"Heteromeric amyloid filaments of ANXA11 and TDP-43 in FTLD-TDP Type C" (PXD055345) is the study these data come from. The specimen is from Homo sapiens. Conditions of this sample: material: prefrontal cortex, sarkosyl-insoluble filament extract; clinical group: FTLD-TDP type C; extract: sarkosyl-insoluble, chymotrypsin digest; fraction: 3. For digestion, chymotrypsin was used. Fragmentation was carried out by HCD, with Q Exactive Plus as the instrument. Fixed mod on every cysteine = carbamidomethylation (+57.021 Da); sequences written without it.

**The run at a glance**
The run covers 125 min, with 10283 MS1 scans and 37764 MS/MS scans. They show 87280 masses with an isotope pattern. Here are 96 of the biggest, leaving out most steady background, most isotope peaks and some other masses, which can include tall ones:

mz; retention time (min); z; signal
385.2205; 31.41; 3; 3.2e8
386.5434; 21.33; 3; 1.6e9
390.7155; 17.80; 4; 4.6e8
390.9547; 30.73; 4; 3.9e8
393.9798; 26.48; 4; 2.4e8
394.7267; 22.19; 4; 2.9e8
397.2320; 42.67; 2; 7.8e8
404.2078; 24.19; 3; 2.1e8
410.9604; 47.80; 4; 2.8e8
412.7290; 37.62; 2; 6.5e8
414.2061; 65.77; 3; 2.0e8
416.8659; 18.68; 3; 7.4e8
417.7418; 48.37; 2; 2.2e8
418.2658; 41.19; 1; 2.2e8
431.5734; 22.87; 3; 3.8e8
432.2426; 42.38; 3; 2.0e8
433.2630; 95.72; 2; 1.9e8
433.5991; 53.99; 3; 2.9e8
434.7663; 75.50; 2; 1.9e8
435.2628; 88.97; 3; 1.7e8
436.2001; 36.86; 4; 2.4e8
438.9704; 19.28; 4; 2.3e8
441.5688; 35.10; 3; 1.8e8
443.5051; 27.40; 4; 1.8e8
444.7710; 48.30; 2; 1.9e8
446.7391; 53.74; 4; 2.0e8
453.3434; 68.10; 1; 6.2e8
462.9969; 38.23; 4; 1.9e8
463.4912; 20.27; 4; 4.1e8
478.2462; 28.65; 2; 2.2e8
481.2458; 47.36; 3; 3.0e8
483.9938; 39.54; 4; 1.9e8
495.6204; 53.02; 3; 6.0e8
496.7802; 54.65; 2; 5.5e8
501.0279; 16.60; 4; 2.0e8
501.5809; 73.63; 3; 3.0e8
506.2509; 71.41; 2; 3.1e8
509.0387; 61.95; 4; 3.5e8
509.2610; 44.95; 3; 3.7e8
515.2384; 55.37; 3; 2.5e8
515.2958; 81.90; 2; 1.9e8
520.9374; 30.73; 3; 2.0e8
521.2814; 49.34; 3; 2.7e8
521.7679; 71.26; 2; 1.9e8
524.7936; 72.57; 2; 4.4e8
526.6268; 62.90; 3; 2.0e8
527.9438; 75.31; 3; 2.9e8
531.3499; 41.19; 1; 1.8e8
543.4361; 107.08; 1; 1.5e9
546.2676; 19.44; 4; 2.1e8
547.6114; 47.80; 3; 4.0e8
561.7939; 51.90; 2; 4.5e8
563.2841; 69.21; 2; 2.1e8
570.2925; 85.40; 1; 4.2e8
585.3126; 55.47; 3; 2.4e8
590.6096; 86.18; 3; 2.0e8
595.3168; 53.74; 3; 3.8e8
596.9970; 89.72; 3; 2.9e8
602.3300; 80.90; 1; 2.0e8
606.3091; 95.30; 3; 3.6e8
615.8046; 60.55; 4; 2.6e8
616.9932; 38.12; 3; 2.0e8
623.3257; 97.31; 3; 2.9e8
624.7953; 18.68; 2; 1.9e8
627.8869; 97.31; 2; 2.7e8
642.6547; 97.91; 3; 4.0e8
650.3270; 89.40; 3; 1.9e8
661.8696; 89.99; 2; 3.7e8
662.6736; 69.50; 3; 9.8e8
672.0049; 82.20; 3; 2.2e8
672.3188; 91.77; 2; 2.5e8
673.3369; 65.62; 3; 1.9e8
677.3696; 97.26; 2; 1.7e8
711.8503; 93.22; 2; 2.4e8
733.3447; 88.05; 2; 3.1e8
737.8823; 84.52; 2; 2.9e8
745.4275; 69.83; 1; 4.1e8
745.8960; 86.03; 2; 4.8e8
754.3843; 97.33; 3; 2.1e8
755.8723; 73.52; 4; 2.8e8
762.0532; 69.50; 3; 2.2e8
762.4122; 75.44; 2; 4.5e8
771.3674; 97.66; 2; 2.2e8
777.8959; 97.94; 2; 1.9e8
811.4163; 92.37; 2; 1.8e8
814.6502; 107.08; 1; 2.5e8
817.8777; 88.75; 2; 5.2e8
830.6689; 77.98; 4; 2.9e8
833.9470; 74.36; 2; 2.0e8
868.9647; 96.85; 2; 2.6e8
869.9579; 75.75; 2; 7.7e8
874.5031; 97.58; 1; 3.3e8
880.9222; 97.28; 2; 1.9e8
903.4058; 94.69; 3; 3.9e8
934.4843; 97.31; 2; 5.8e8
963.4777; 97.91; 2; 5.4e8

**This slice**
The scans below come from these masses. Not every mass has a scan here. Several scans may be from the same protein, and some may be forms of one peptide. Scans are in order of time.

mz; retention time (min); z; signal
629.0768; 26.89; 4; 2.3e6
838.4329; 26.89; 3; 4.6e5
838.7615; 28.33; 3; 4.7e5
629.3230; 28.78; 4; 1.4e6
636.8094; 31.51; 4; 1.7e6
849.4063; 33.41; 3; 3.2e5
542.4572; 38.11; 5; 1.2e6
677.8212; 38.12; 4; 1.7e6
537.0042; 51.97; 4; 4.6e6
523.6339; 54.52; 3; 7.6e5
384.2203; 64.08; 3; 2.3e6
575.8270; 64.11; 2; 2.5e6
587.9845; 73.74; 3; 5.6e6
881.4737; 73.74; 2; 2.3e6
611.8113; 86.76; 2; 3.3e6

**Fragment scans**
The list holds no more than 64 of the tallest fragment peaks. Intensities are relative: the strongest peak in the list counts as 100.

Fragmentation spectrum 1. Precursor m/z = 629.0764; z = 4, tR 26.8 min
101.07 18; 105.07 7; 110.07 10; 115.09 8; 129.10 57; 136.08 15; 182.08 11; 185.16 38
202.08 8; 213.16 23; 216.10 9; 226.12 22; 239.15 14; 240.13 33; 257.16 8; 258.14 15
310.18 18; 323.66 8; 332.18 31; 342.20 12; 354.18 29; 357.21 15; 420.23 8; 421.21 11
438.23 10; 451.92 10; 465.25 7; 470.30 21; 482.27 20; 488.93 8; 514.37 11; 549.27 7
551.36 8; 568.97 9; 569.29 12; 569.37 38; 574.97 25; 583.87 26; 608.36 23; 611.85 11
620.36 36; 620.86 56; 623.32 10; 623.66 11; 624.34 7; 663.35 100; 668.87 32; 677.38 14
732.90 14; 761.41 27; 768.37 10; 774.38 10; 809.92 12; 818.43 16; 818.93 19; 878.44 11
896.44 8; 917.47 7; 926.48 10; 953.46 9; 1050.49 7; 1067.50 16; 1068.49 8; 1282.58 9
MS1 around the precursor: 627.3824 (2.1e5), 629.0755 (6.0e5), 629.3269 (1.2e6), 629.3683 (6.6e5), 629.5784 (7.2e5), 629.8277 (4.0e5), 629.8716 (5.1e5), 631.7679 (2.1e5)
Peaks accounted for:
immonium Q 101.07
immonium Y 136.08
y1 182.08
a2 185.16
int(SN) 202.08
b2 213.16
int(SQ) 216.10
int(QP) 226.12
int(EK-H2O) 240.13
int(QK) 257.16
int(EK) 258.14
y2 310.18
y5-NH3^2 323.66
y5^2 332.18
b3 342.20
int(QPQ) 354.18
int(EKV) 357.21
y3-H2O 420.23
y3-NH3 421.21
y3 438.23
b4 470.30
int(PQQK) 482.27
b14^3 488.93
y4-NH3 549.27
b5-H2O 551.36
b5 569.37
b17^3 574.97
b12^2 611.85
y5 663.35
b13^2 668.87
b14^2 732.90
b15^2 761.41
y6-NH3 774.38
b16-NH3^2 809.92
b16^2 818.43
b16^2+i 818.93
y7 878.44
b18-NH3^2 917.47
Leading candidate: VLEKVPAGNRASNQGNSQPQQKY - confident, 99%

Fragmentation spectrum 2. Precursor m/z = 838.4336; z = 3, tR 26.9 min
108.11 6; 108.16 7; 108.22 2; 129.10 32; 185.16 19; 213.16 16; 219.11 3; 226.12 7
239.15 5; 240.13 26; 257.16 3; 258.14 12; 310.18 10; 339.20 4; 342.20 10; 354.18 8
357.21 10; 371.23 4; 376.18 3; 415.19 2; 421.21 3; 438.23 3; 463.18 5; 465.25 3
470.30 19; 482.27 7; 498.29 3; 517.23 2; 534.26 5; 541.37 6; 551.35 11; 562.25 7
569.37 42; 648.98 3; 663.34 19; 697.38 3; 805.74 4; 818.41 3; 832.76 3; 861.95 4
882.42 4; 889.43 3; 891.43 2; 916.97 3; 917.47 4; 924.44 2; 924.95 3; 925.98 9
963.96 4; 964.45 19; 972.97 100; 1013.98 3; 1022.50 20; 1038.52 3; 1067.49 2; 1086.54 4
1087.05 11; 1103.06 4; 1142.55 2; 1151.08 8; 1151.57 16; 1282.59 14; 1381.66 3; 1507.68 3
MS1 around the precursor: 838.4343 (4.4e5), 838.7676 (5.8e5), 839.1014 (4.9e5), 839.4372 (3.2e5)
Same neutral mass as scan 1, in a different charge state and at about the same time. Recurring here: that scan's b2, b3, b4, b5, y2, y3 and y5.
Peaks accounted for:
a2 185.16
b2 213.16
int(QP) 226.12
int(EK-H2O) 240.13
int(QK) 257.16
int(EK) 258.14
y2 310.18
int(EKV-H2O) 339.20
b3 342.20
int(QPQ) 354.18
int(EKV) 357.21
int(LEK) 371.23
y3-NH3 421.21
y3 438.23
b4 470.30
int(PQQK) 482.27
a5 541.37
b5-H2O 551.35
b5 569.37
y5 663.34
parent-NH3^3 832.76
b17^2 861.95
b18-H2O^2 916.97
b18-NH3^2 917.47
y17^2 924.44
y17^2+i 924.95
b18^2 925.98
y18-H2O^2 963.96
y18-NH3^2 964.45
y18^2 972.97
y19-NH3^2 1013.98
y19^2 1022.50
b20^2 1038.52
y20^2 1086.54
y21-NH3^2 1142.55
y21^2 1151.08
y21^2+i 1151.57
Leading candidate: VLEKVPAGNRASNQGNSQPQQKY - fairly confident, 90%

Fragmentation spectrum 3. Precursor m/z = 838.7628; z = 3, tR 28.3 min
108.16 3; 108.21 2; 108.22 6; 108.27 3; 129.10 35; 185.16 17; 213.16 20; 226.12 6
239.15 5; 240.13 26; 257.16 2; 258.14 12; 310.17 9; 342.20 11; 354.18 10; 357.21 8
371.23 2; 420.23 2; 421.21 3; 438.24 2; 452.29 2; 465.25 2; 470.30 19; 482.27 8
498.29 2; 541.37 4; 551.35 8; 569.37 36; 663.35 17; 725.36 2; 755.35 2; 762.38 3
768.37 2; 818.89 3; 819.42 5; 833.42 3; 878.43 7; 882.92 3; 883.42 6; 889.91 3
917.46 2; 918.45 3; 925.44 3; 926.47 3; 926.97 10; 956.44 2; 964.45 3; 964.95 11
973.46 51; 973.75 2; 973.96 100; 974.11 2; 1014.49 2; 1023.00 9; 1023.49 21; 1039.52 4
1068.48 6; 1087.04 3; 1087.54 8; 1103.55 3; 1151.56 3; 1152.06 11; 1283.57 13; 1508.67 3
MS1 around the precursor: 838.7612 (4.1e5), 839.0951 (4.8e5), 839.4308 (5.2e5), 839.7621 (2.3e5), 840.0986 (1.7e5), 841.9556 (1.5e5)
Peaks accounted for:
a2 185.16
b2 213.16
int(PAG) 226.12
y2 310.17
b3 342.20
int(QPQ) 354.18
int(EKV) 357.21
int(LEK) 371.23
y3-H2O 420.23
y3-NH3 421.21
y3 438.24
b4-H2O 452.29
b4 470.30
int(PQQK) 482.27
a5 541.37
b5-H2O 551.35
b5 569.37
y5 663.35
y7 878.43
b18-H2O^2 917.46
b18^2 926.47
y18-H2O^2 964.45
y18-NH3^2 964.95
y18^2 973.46
y18^2+i 973.96
y19-NH3^2 1014.49
y19^2 1023.00
y19^2+i 1023.49
y20^2 1087.04
y20^2+i 1087.54
y21^2 1151.56
Leading candidate: VLEKVPAGNRASNQGN[Deamidated]SQPQQKY - doubtful, 35%; VLEKVPAGNRASN[Deamidated]QGNSQPQQKY - doubtful, 25%; VLEKVPAGN[Deamidated]RASNQGNSQPQQKY - doubtful, 20%; VLEKVPAGNRASNQ[Deamidated]GNSQPQQKY - doubtful, 5%

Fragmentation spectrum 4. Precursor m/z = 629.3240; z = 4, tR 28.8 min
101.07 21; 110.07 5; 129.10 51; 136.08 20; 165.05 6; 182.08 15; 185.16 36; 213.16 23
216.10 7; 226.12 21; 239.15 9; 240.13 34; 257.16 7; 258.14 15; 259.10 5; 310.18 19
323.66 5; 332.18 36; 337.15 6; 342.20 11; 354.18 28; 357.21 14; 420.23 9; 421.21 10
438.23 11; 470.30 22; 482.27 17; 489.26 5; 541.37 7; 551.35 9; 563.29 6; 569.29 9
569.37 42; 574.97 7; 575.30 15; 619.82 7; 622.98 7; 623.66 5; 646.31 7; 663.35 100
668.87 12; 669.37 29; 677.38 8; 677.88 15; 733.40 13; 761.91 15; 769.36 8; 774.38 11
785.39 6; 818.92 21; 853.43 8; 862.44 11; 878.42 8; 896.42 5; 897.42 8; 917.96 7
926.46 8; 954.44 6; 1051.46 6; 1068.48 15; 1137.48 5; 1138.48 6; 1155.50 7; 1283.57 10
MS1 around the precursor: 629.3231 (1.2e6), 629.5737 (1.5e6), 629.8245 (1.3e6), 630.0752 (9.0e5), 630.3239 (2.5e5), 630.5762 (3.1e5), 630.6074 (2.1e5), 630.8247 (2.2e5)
Against scan 2, this peptide measures about 0.99 Da heavier. Shared peaks include scan 2's b2, b3, b4, b5, y2, y3 and y5. Moved by the same mass, divided by the ion's charge: that scan's b17^2 to 862.44, b18^2 to 926.46.
Peaks accounted for:
immonium Q 101.07
immonium Y 136.08
y1 182.08
a2 185.16
b2 213.16
int(SQ) 216.10
int(QP) 226.12
int(EK-H2O) 240.13
int(QK) 257.16
int(EK) 258.14
int(GNS) 259.10
y2 310.18
y5-NH3^2 323.66
y5^2 332.18
b3 342.20
int(QPQ) 354.18
int(EKV) 357.21
y3-H2O 420.23
y3-NH3 421.21
y3 438.23
b4 470.30
int(PQQK) 482.27
b14^3 489.26
a5 541.37
b5-H2O 551.35
b5 569.37
b17^3 575.30
y5-NH3 646.31
y5 663.35
b13^2 669.37
b14^2 733.40
b15^2 761.91
y6-NH3 774.38
b16^2 818.92
b17-H2O^2 853.43
b17^2 862.44
b18-NH3^2 917.96
b18^2 926.46
Leading candidate: VLEKVPAGNRASN[Deamidated]QGNSQPQQKY - tentative, 55%; VLEKVPAGNRASNQ[Deamidated]GNSQPQQKY - doubtful, 15%; VLEKVPAGN[Deamidated]RASNQGNSQPQQKY - doubtful, 15%

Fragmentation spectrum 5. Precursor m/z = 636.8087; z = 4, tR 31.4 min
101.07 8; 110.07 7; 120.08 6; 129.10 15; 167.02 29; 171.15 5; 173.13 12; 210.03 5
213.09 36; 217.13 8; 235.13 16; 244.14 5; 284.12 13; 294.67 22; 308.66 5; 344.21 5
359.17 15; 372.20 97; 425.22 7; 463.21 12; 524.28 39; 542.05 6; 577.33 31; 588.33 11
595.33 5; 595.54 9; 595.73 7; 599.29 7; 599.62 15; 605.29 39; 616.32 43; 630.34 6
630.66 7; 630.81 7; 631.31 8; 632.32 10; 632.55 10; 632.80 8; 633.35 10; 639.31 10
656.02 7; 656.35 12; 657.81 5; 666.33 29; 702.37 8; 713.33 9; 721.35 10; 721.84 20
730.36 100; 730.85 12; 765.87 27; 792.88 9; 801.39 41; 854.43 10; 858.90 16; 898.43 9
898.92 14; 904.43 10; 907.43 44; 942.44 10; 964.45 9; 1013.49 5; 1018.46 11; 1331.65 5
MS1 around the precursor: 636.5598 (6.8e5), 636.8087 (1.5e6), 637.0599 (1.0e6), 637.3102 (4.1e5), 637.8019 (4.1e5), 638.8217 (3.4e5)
Peaks accounted for:
immonium Q 101.07
immonium H 110.07
immonium F 120.08
int(PD) 213.09
b4^2 235.13
b2 244.14
int(PDA) 284.12
b5^2 308.66
a3 344.21
int(PFN) 359.17
b3 372.20
y3 425.22
b8-NH3^2 463.21
y4 524.28
b5-NH3 599.29
y16^3 605.29
b5 616.32
y10^2 630.81
y10^2+i 631.31
y5 639.31
y11-NH3^2 657.81
y11^2 666.33
a6 702.37
b6-NH3 713.33
y12-H2O^2 721.35
y12-NH3^2 721.84
b6 730.36
y13^2 765.87
y14-NH3^2 792.88
y14^2 801.39
y15^2 858.90
y16-H2O^2 898.43
y16-NH3^2 898.92
y7 904.43
y16^2 907.43
b8 942.44
y17^2 964.45
b9 1013.49
y8 1018.46
y11 1331.65
Leading candidate: RSQPFNPDAAQANKNHQDVRSY with an M+1 precursor - confident, 99%

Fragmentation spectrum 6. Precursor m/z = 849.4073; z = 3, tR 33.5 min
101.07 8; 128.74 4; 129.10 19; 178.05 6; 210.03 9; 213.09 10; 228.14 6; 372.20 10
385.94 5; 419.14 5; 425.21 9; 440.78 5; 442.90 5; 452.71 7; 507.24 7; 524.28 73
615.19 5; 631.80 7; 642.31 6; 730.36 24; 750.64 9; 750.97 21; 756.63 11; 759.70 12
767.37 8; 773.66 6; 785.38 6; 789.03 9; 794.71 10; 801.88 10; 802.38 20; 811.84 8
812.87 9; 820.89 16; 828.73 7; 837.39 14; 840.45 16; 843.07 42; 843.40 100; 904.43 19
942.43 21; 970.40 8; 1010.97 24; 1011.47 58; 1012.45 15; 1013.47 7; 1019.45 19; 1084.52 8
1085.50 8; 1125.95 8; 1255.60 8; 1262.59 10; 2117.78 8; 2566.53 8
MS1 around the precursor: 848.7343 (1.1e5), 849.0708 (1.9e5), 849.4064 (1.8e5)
Peaks accounted for:
immonium Q 101.07
b3 372.20
y3 425.21
y7^2 452.71
b9^2 507.24
y4 524.28
b12^2 642.31
b6 730.36
y6 767.37
y14^2 801.88
y14^2+i 802.38
b15^2 820.89
parent-NH3^3 843.07
parent-NH3^3+i 843.40
y7 904.43
b8 942.43
b18^2 1010.97
b18^2+i 1011.47
b9 1013.47
y8 1019.45
b10 1084.52
Leading candidate: RSQPFNPDAAQANKN[Deamidated]HQDVRSY with an M+2 precursor - fairly confident, 90%

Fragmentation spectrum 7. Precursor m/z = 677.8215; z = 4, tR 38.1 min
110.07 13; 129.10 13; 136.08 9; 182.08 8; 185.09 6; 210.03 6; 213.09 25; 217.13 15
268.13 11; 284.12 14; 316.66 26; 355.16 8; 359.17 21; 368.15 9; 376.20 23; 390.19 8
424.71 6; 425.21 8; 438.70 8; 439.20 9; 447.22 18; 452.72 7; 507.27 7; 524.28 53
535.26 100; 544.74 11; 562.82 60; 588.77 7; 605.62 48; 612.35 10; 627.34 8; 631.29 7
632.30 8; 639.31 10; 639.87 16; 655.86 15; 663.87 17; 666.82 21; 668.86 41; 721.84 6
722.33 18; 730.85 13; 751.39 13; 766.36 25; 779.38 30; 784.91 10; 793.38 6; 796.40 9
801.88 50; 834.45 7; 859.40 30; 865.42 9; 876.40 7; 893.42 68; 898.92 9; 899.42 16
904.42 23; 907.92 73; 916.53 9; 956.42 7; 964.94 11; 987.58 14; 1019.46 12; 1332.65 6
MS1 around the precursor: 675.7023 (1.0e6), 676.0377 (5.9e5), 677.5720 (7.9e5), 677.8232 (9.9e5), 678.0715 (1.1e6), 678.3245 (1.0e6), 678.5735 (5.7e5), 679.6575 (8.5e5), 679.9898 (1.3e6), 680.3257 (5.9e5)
Peaks accounted for:
immonium H 110.07
immonium Y 136.08
y1 182.08
int(PD-CO) 185.09
int(PD) 213.09
b4^2 268.13
int(PDA) 284.12
b5^2 316.66
int(PDAA) 355.16
int(PFN) 359.17
b6^2 390.19
y3 425.21
b7-NH3^2 438.70
b7^2 447.22
y7^2 452.72
a4 507.27
y4 524.28
b4 535.26
b9-NH3^2 544.74
b10^2 588.77
y16^3 605.62
y5 639.31
y11^2 666.82
y12-H2O^2 721.84
y12-NH3^2 722.33
y12^2 730.85
a6 751.39
y13^2 766.36
b6 779.38
y14-NH3^2 793.38
y14^2 801.88
y15^2 859.40
a7 865.42
b7-NH3 876.40
b7 893.42
y16-H2O^2 898.92
y16-NH3^2 899.42
y7 904.42
y16^2 907.92
y17-NH3^2 956.42
y17^2 964.94
y8 1019.46
Leading candidate: YRSQPFNPDAAQANKN[Deamidated]HQDVRSY with an M+1 precursor - fairly confident, 85%

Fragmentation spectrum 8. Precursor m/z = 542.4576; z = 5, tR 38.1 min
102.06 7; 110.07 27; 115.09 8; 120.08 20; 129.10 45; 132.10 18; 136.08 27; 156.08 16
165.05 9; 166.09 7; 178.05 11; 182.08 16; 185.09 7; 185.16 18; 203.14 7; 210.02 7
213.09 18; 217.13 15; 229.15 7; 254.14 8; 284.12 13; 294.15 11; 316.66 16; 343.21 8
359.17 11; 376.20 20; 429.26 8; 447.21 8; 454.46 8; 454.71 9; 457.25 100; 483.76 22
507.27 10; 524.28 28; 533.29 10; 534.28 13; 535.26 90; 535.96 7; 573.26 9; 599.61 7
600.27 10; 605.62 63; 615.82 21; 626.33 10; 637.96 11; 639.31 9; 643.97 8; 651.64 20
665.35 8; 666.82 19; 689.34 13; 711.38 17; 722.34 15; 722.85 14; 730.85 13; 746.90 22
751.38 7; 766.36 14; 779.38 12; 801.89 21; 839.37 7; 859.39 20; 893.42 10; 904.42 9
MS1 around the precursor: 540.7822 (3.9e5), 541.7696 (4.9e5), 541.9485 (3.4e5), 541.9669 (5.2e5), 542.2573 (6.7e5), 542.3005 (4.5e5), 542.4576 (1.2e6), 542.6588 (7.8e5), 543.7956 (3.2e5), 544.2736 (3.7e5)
Peaks accounted for:
immonium H 110.07
immonium F 120.08
immonium Y 136.08
y1 182.08
int(PD-CO) 185.09
int(PD) 213.09
int(PDA) 284.12
b5^2 316.66
int(VRS) 343.21
int(PFN) 359.17
b7^2 447.21
a4 507.27
y4 524.28
b4 535.26
y15^3 573.26
y16^3 605.62
y5 639.31
y11^2 666.82
y12-NH3^2 722.34
y12^2 730.85
y13^2 766.36
b6 779.38
y14^2 801.89
y15^2 859.39
b7 893.42
y7 904.42
Leading candidate: YRSQPFNPDAAQAN[Deamidated]KNHQDVRSY with an M+1 precursor - tentative, 45%; YRSQPFNPDAAQANKN[Deamidated]HQDVRSY with an M+1 precursor - tentative, 40%

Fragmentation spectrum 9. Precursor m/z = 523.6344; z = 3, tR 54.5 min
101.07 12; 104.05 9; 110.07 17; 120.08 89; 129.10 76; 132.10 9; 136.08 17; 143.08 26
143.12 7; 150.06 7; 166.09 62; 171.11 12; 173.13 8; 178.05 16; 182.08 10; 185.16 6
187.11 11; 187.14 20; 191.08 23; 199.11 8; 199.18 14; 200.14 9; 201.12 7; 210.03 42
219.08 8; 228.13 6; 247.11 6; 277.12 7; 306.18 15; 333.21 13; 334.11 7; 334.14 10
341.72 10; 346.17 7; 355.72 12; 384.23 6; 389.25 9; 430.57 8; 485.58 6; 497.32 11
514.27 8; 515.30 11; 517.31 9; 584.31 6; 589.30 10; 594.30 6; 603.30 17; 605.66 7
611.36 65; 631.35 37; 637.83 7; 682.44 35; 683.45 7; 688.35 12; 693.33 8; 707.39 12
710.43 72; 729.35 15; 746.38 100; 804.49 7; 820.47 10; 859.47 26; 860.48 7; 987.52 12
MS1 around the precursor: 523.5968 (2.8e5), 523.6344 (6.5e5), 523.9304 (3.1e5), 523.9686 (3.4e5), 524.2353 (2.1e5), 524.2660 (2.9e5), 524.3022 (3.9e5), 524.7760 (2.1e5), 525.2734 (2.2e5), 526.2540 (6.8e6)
Peaks accounted for:
immonium Q 101.07
b2-NH3^2 120.08
y1 132.10
int(LN-CO) 200.14
int(LN) 228.13
b5^2 306.18
b6^2 355.72
b3 384.23
y3 389.25
b4 497.32
y4 517.31
b5 611.36
y5 631.35
a6 682.44
b6 710.43
y6-NH3 729.35
y6 746.38
y7 859.47
Leading candidate: VRQLNVIDNQRTL - confident, 99%

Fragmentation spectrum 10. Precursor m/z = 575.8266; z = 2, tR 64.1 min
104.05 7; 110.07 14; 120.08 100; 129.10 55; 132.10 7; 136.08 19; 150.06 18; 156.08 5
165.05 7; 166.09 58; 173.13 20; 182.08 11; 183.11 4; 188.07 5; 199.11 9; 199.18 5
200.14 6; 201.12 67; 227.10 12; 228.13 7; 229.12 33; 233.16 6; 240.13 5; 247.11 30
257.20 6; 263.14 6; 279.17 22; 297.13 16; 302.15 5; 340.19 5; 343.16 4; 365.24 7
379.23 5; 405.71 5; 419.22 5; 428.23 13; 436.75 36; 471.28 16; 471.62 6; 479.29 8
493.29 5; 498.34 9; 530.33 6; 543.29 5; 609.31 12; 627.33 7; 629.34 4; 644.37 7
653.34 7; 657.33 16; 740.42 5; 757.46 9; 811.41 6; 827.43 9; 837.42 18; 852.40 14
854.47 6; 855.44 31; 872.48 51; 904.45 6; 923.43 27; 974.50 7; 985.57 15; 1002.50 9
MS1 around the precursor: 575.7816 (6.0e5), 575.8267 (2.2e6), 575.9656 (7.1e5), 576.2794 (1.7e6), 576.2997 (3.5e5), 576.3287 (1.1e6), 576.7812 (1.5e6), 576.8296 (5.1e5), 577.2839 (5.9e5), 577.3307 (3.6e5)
Peaks accounted for:
immonium F 120.08
y1 166.09
b2 257.20
y2 279.17
int(NLD) 343.16
b7^2 379.23
b8-NH3^2 428.23
b8^2 436.75
b9^2 493.29
b5 530.33
b6 644.37
b7 757.46
b8-H2O 854.47
b8 872.48
b9 985.57
Leading candidate: KKTTANLDLF - confident, 99%

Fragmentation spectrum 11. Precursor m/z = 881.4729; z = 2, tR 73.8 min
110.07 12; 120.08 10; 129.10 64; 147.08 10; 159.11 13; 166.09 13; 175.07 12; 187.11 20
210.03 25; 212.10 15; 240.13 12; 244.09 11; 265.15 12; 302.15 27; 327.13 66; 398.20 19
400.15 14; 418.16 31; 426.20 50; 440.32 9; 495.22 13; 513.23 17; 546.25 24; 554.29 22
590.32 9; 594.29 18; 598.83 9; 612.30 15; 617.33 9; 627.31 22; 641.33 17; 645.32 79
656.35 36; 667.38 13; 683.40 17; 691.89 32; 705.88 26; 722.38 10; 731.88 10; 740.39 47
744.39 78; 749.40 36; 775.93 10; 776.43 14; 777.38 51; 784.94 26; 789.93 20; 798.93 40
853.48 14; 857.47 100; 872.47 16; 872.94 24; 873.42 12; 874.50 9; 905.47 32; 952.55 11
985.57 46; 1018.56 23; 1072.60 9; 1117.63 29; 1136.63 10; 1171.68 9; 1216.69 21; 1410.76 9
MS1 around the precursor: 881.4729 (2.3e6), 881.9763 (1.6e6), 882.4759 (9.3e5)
Peaks accounted for:
immonium F 120.08
a2 147.08
int(VS-CO) 159.11
y1 166.09
b2 175.07
int(VS) 187.11
int(PN) 212.10
int(GGE) 244.09
y2 265.15
int(PND) 327.13
b5-H2O 400.15
b5 418.16
int(PNDV) 426.20
int(KVVL) 440.32
int(PNDVS) 513.23
b6 546.25
b12-NH3^2 590.32
b12^2 598.83
int(PNDVSV) 612.30
a7 617.33
b7-H2O 627.31
b7 645.32
b13^2 656.35
b14^2 705.88
b15-H2O^2 740.39
b8 744.39
b15^2 749.40
y7 777.38
b16-H2O^2 789.93
b16^2 798.93
b9 857.47
parent-H2O^2 872.47
y8 905.47
b10 985.57
y9 1018.56
y10 1117.63
y11 1216.69
b14 1410.76
Leading candidate: SSGGEKVVLKPNDVSVF - confident, 99%

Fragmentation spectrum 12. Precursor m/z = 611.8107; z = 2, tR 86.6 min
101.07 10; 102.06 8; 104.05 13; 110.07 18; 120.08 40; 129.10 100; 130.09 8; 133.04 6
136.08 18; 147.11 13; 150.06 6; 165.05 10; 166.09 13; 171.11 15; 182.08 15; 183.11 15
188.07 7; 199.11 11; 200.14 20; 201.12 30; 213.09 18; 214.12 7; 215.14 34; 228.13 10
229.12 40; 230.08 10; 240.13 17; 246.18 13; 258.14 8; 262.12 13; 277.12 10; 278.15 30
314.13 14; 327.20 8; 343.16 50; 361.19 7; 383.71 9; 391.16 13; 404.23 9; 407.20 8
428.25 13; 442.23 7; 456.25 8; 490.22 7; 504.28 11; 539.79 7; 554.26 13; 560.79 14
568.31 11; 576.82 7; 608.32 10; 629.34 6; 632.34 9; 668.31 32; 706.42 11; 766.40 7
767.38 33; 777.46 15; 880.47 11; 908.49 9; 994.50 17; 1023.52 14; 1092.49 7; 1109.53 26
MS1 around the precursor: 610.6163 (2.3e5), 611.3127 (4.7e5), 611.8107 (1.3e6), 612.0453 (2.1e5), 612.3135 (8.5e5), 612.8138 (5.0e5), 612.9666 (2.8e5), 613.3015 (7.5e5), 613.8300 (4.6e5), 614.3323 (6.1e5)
Peaks accounted for:
immonium E 102.06
immonium M 104.05
immonium F 120.08
y1 150.06
a2 201.12
b2 229.12
y2 278.15
int(NLV) 327.20
b3 343.16
int(VNF) 361.19
int(NFE) 391.16
y3 407.20
a4 428.25
int(DNLV) 442.23
b4 456.25
y4 554.26
y5 668.31
y6 767.38
y7 880.47
y8 994.50
y9-NH3 1092.49
y9 1109.53
Leading candidate: IDNLVNFEKM - confident, 99%

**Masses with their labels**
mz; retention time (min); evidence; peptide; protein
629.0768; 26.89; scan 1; VLEKVPAGNRASNQGNSQPQQKY; RAPGEF4
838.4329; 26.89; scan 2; VLEKVPAGNRASNQGNSQPQQKY; RAPGEF4
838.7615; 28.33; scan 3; VLEKVPAGNRASNQGN[Deamidated]SQPQQKY (site uncertain); RAPGEF4
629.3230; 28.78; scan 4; VLEKVPAGNRASN[Deamidated]QGNSQPQQKY (site uncertain); RAPGEF4
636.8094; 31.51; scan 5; RSQPFNPDAAQANKNHQDVRSY with an M+1 precursor; RAPGEF4
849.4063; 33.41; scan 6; RSQPFNPDAAQANKN[Deamidated]HQDVRSY with an M+2 precursor; RAPGEF4
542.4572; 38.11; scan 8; YRSQPFNPDAAQAN[Deamidated]KNHQDVRSY with an M+1 precursor (uncertain); RAPGEF4
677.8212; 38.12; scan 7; YRSQPFNPDAAQANKN[Deamidated]HQDVRSY with an M+1 precursor; RAPGEF4
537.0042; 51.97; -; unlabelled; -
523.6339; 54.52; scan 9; VRQLNVIDNQRTL; RAPGEF4
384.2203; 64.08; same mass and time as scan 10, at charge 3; KKTTANLDLF; RAPGEF4
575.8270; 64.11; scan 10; KKTTANLDLF; RAPGEF4
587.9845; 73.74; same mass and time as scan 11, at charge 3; SSGGEKVVLKPNDVSVF; RAPGEF4
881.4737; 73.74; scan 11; SSGGEKVVLKPNDVSVF; RAPGEF4
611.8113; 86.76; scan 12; IDNLVNFEKM; RAPGEF4

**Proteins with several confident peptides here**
- Scans 1, 2, 3, 4, 5, 6, 7, 8, 9, 10, 11 and 12: 7 peptides of Rap guanine nucleotide exchange factor 4 (RAPGEF4, Q8WZA2). These scans cover residues 476-498, 715-731, 807-816, 942-951 and 964-999 of its 1011 residues.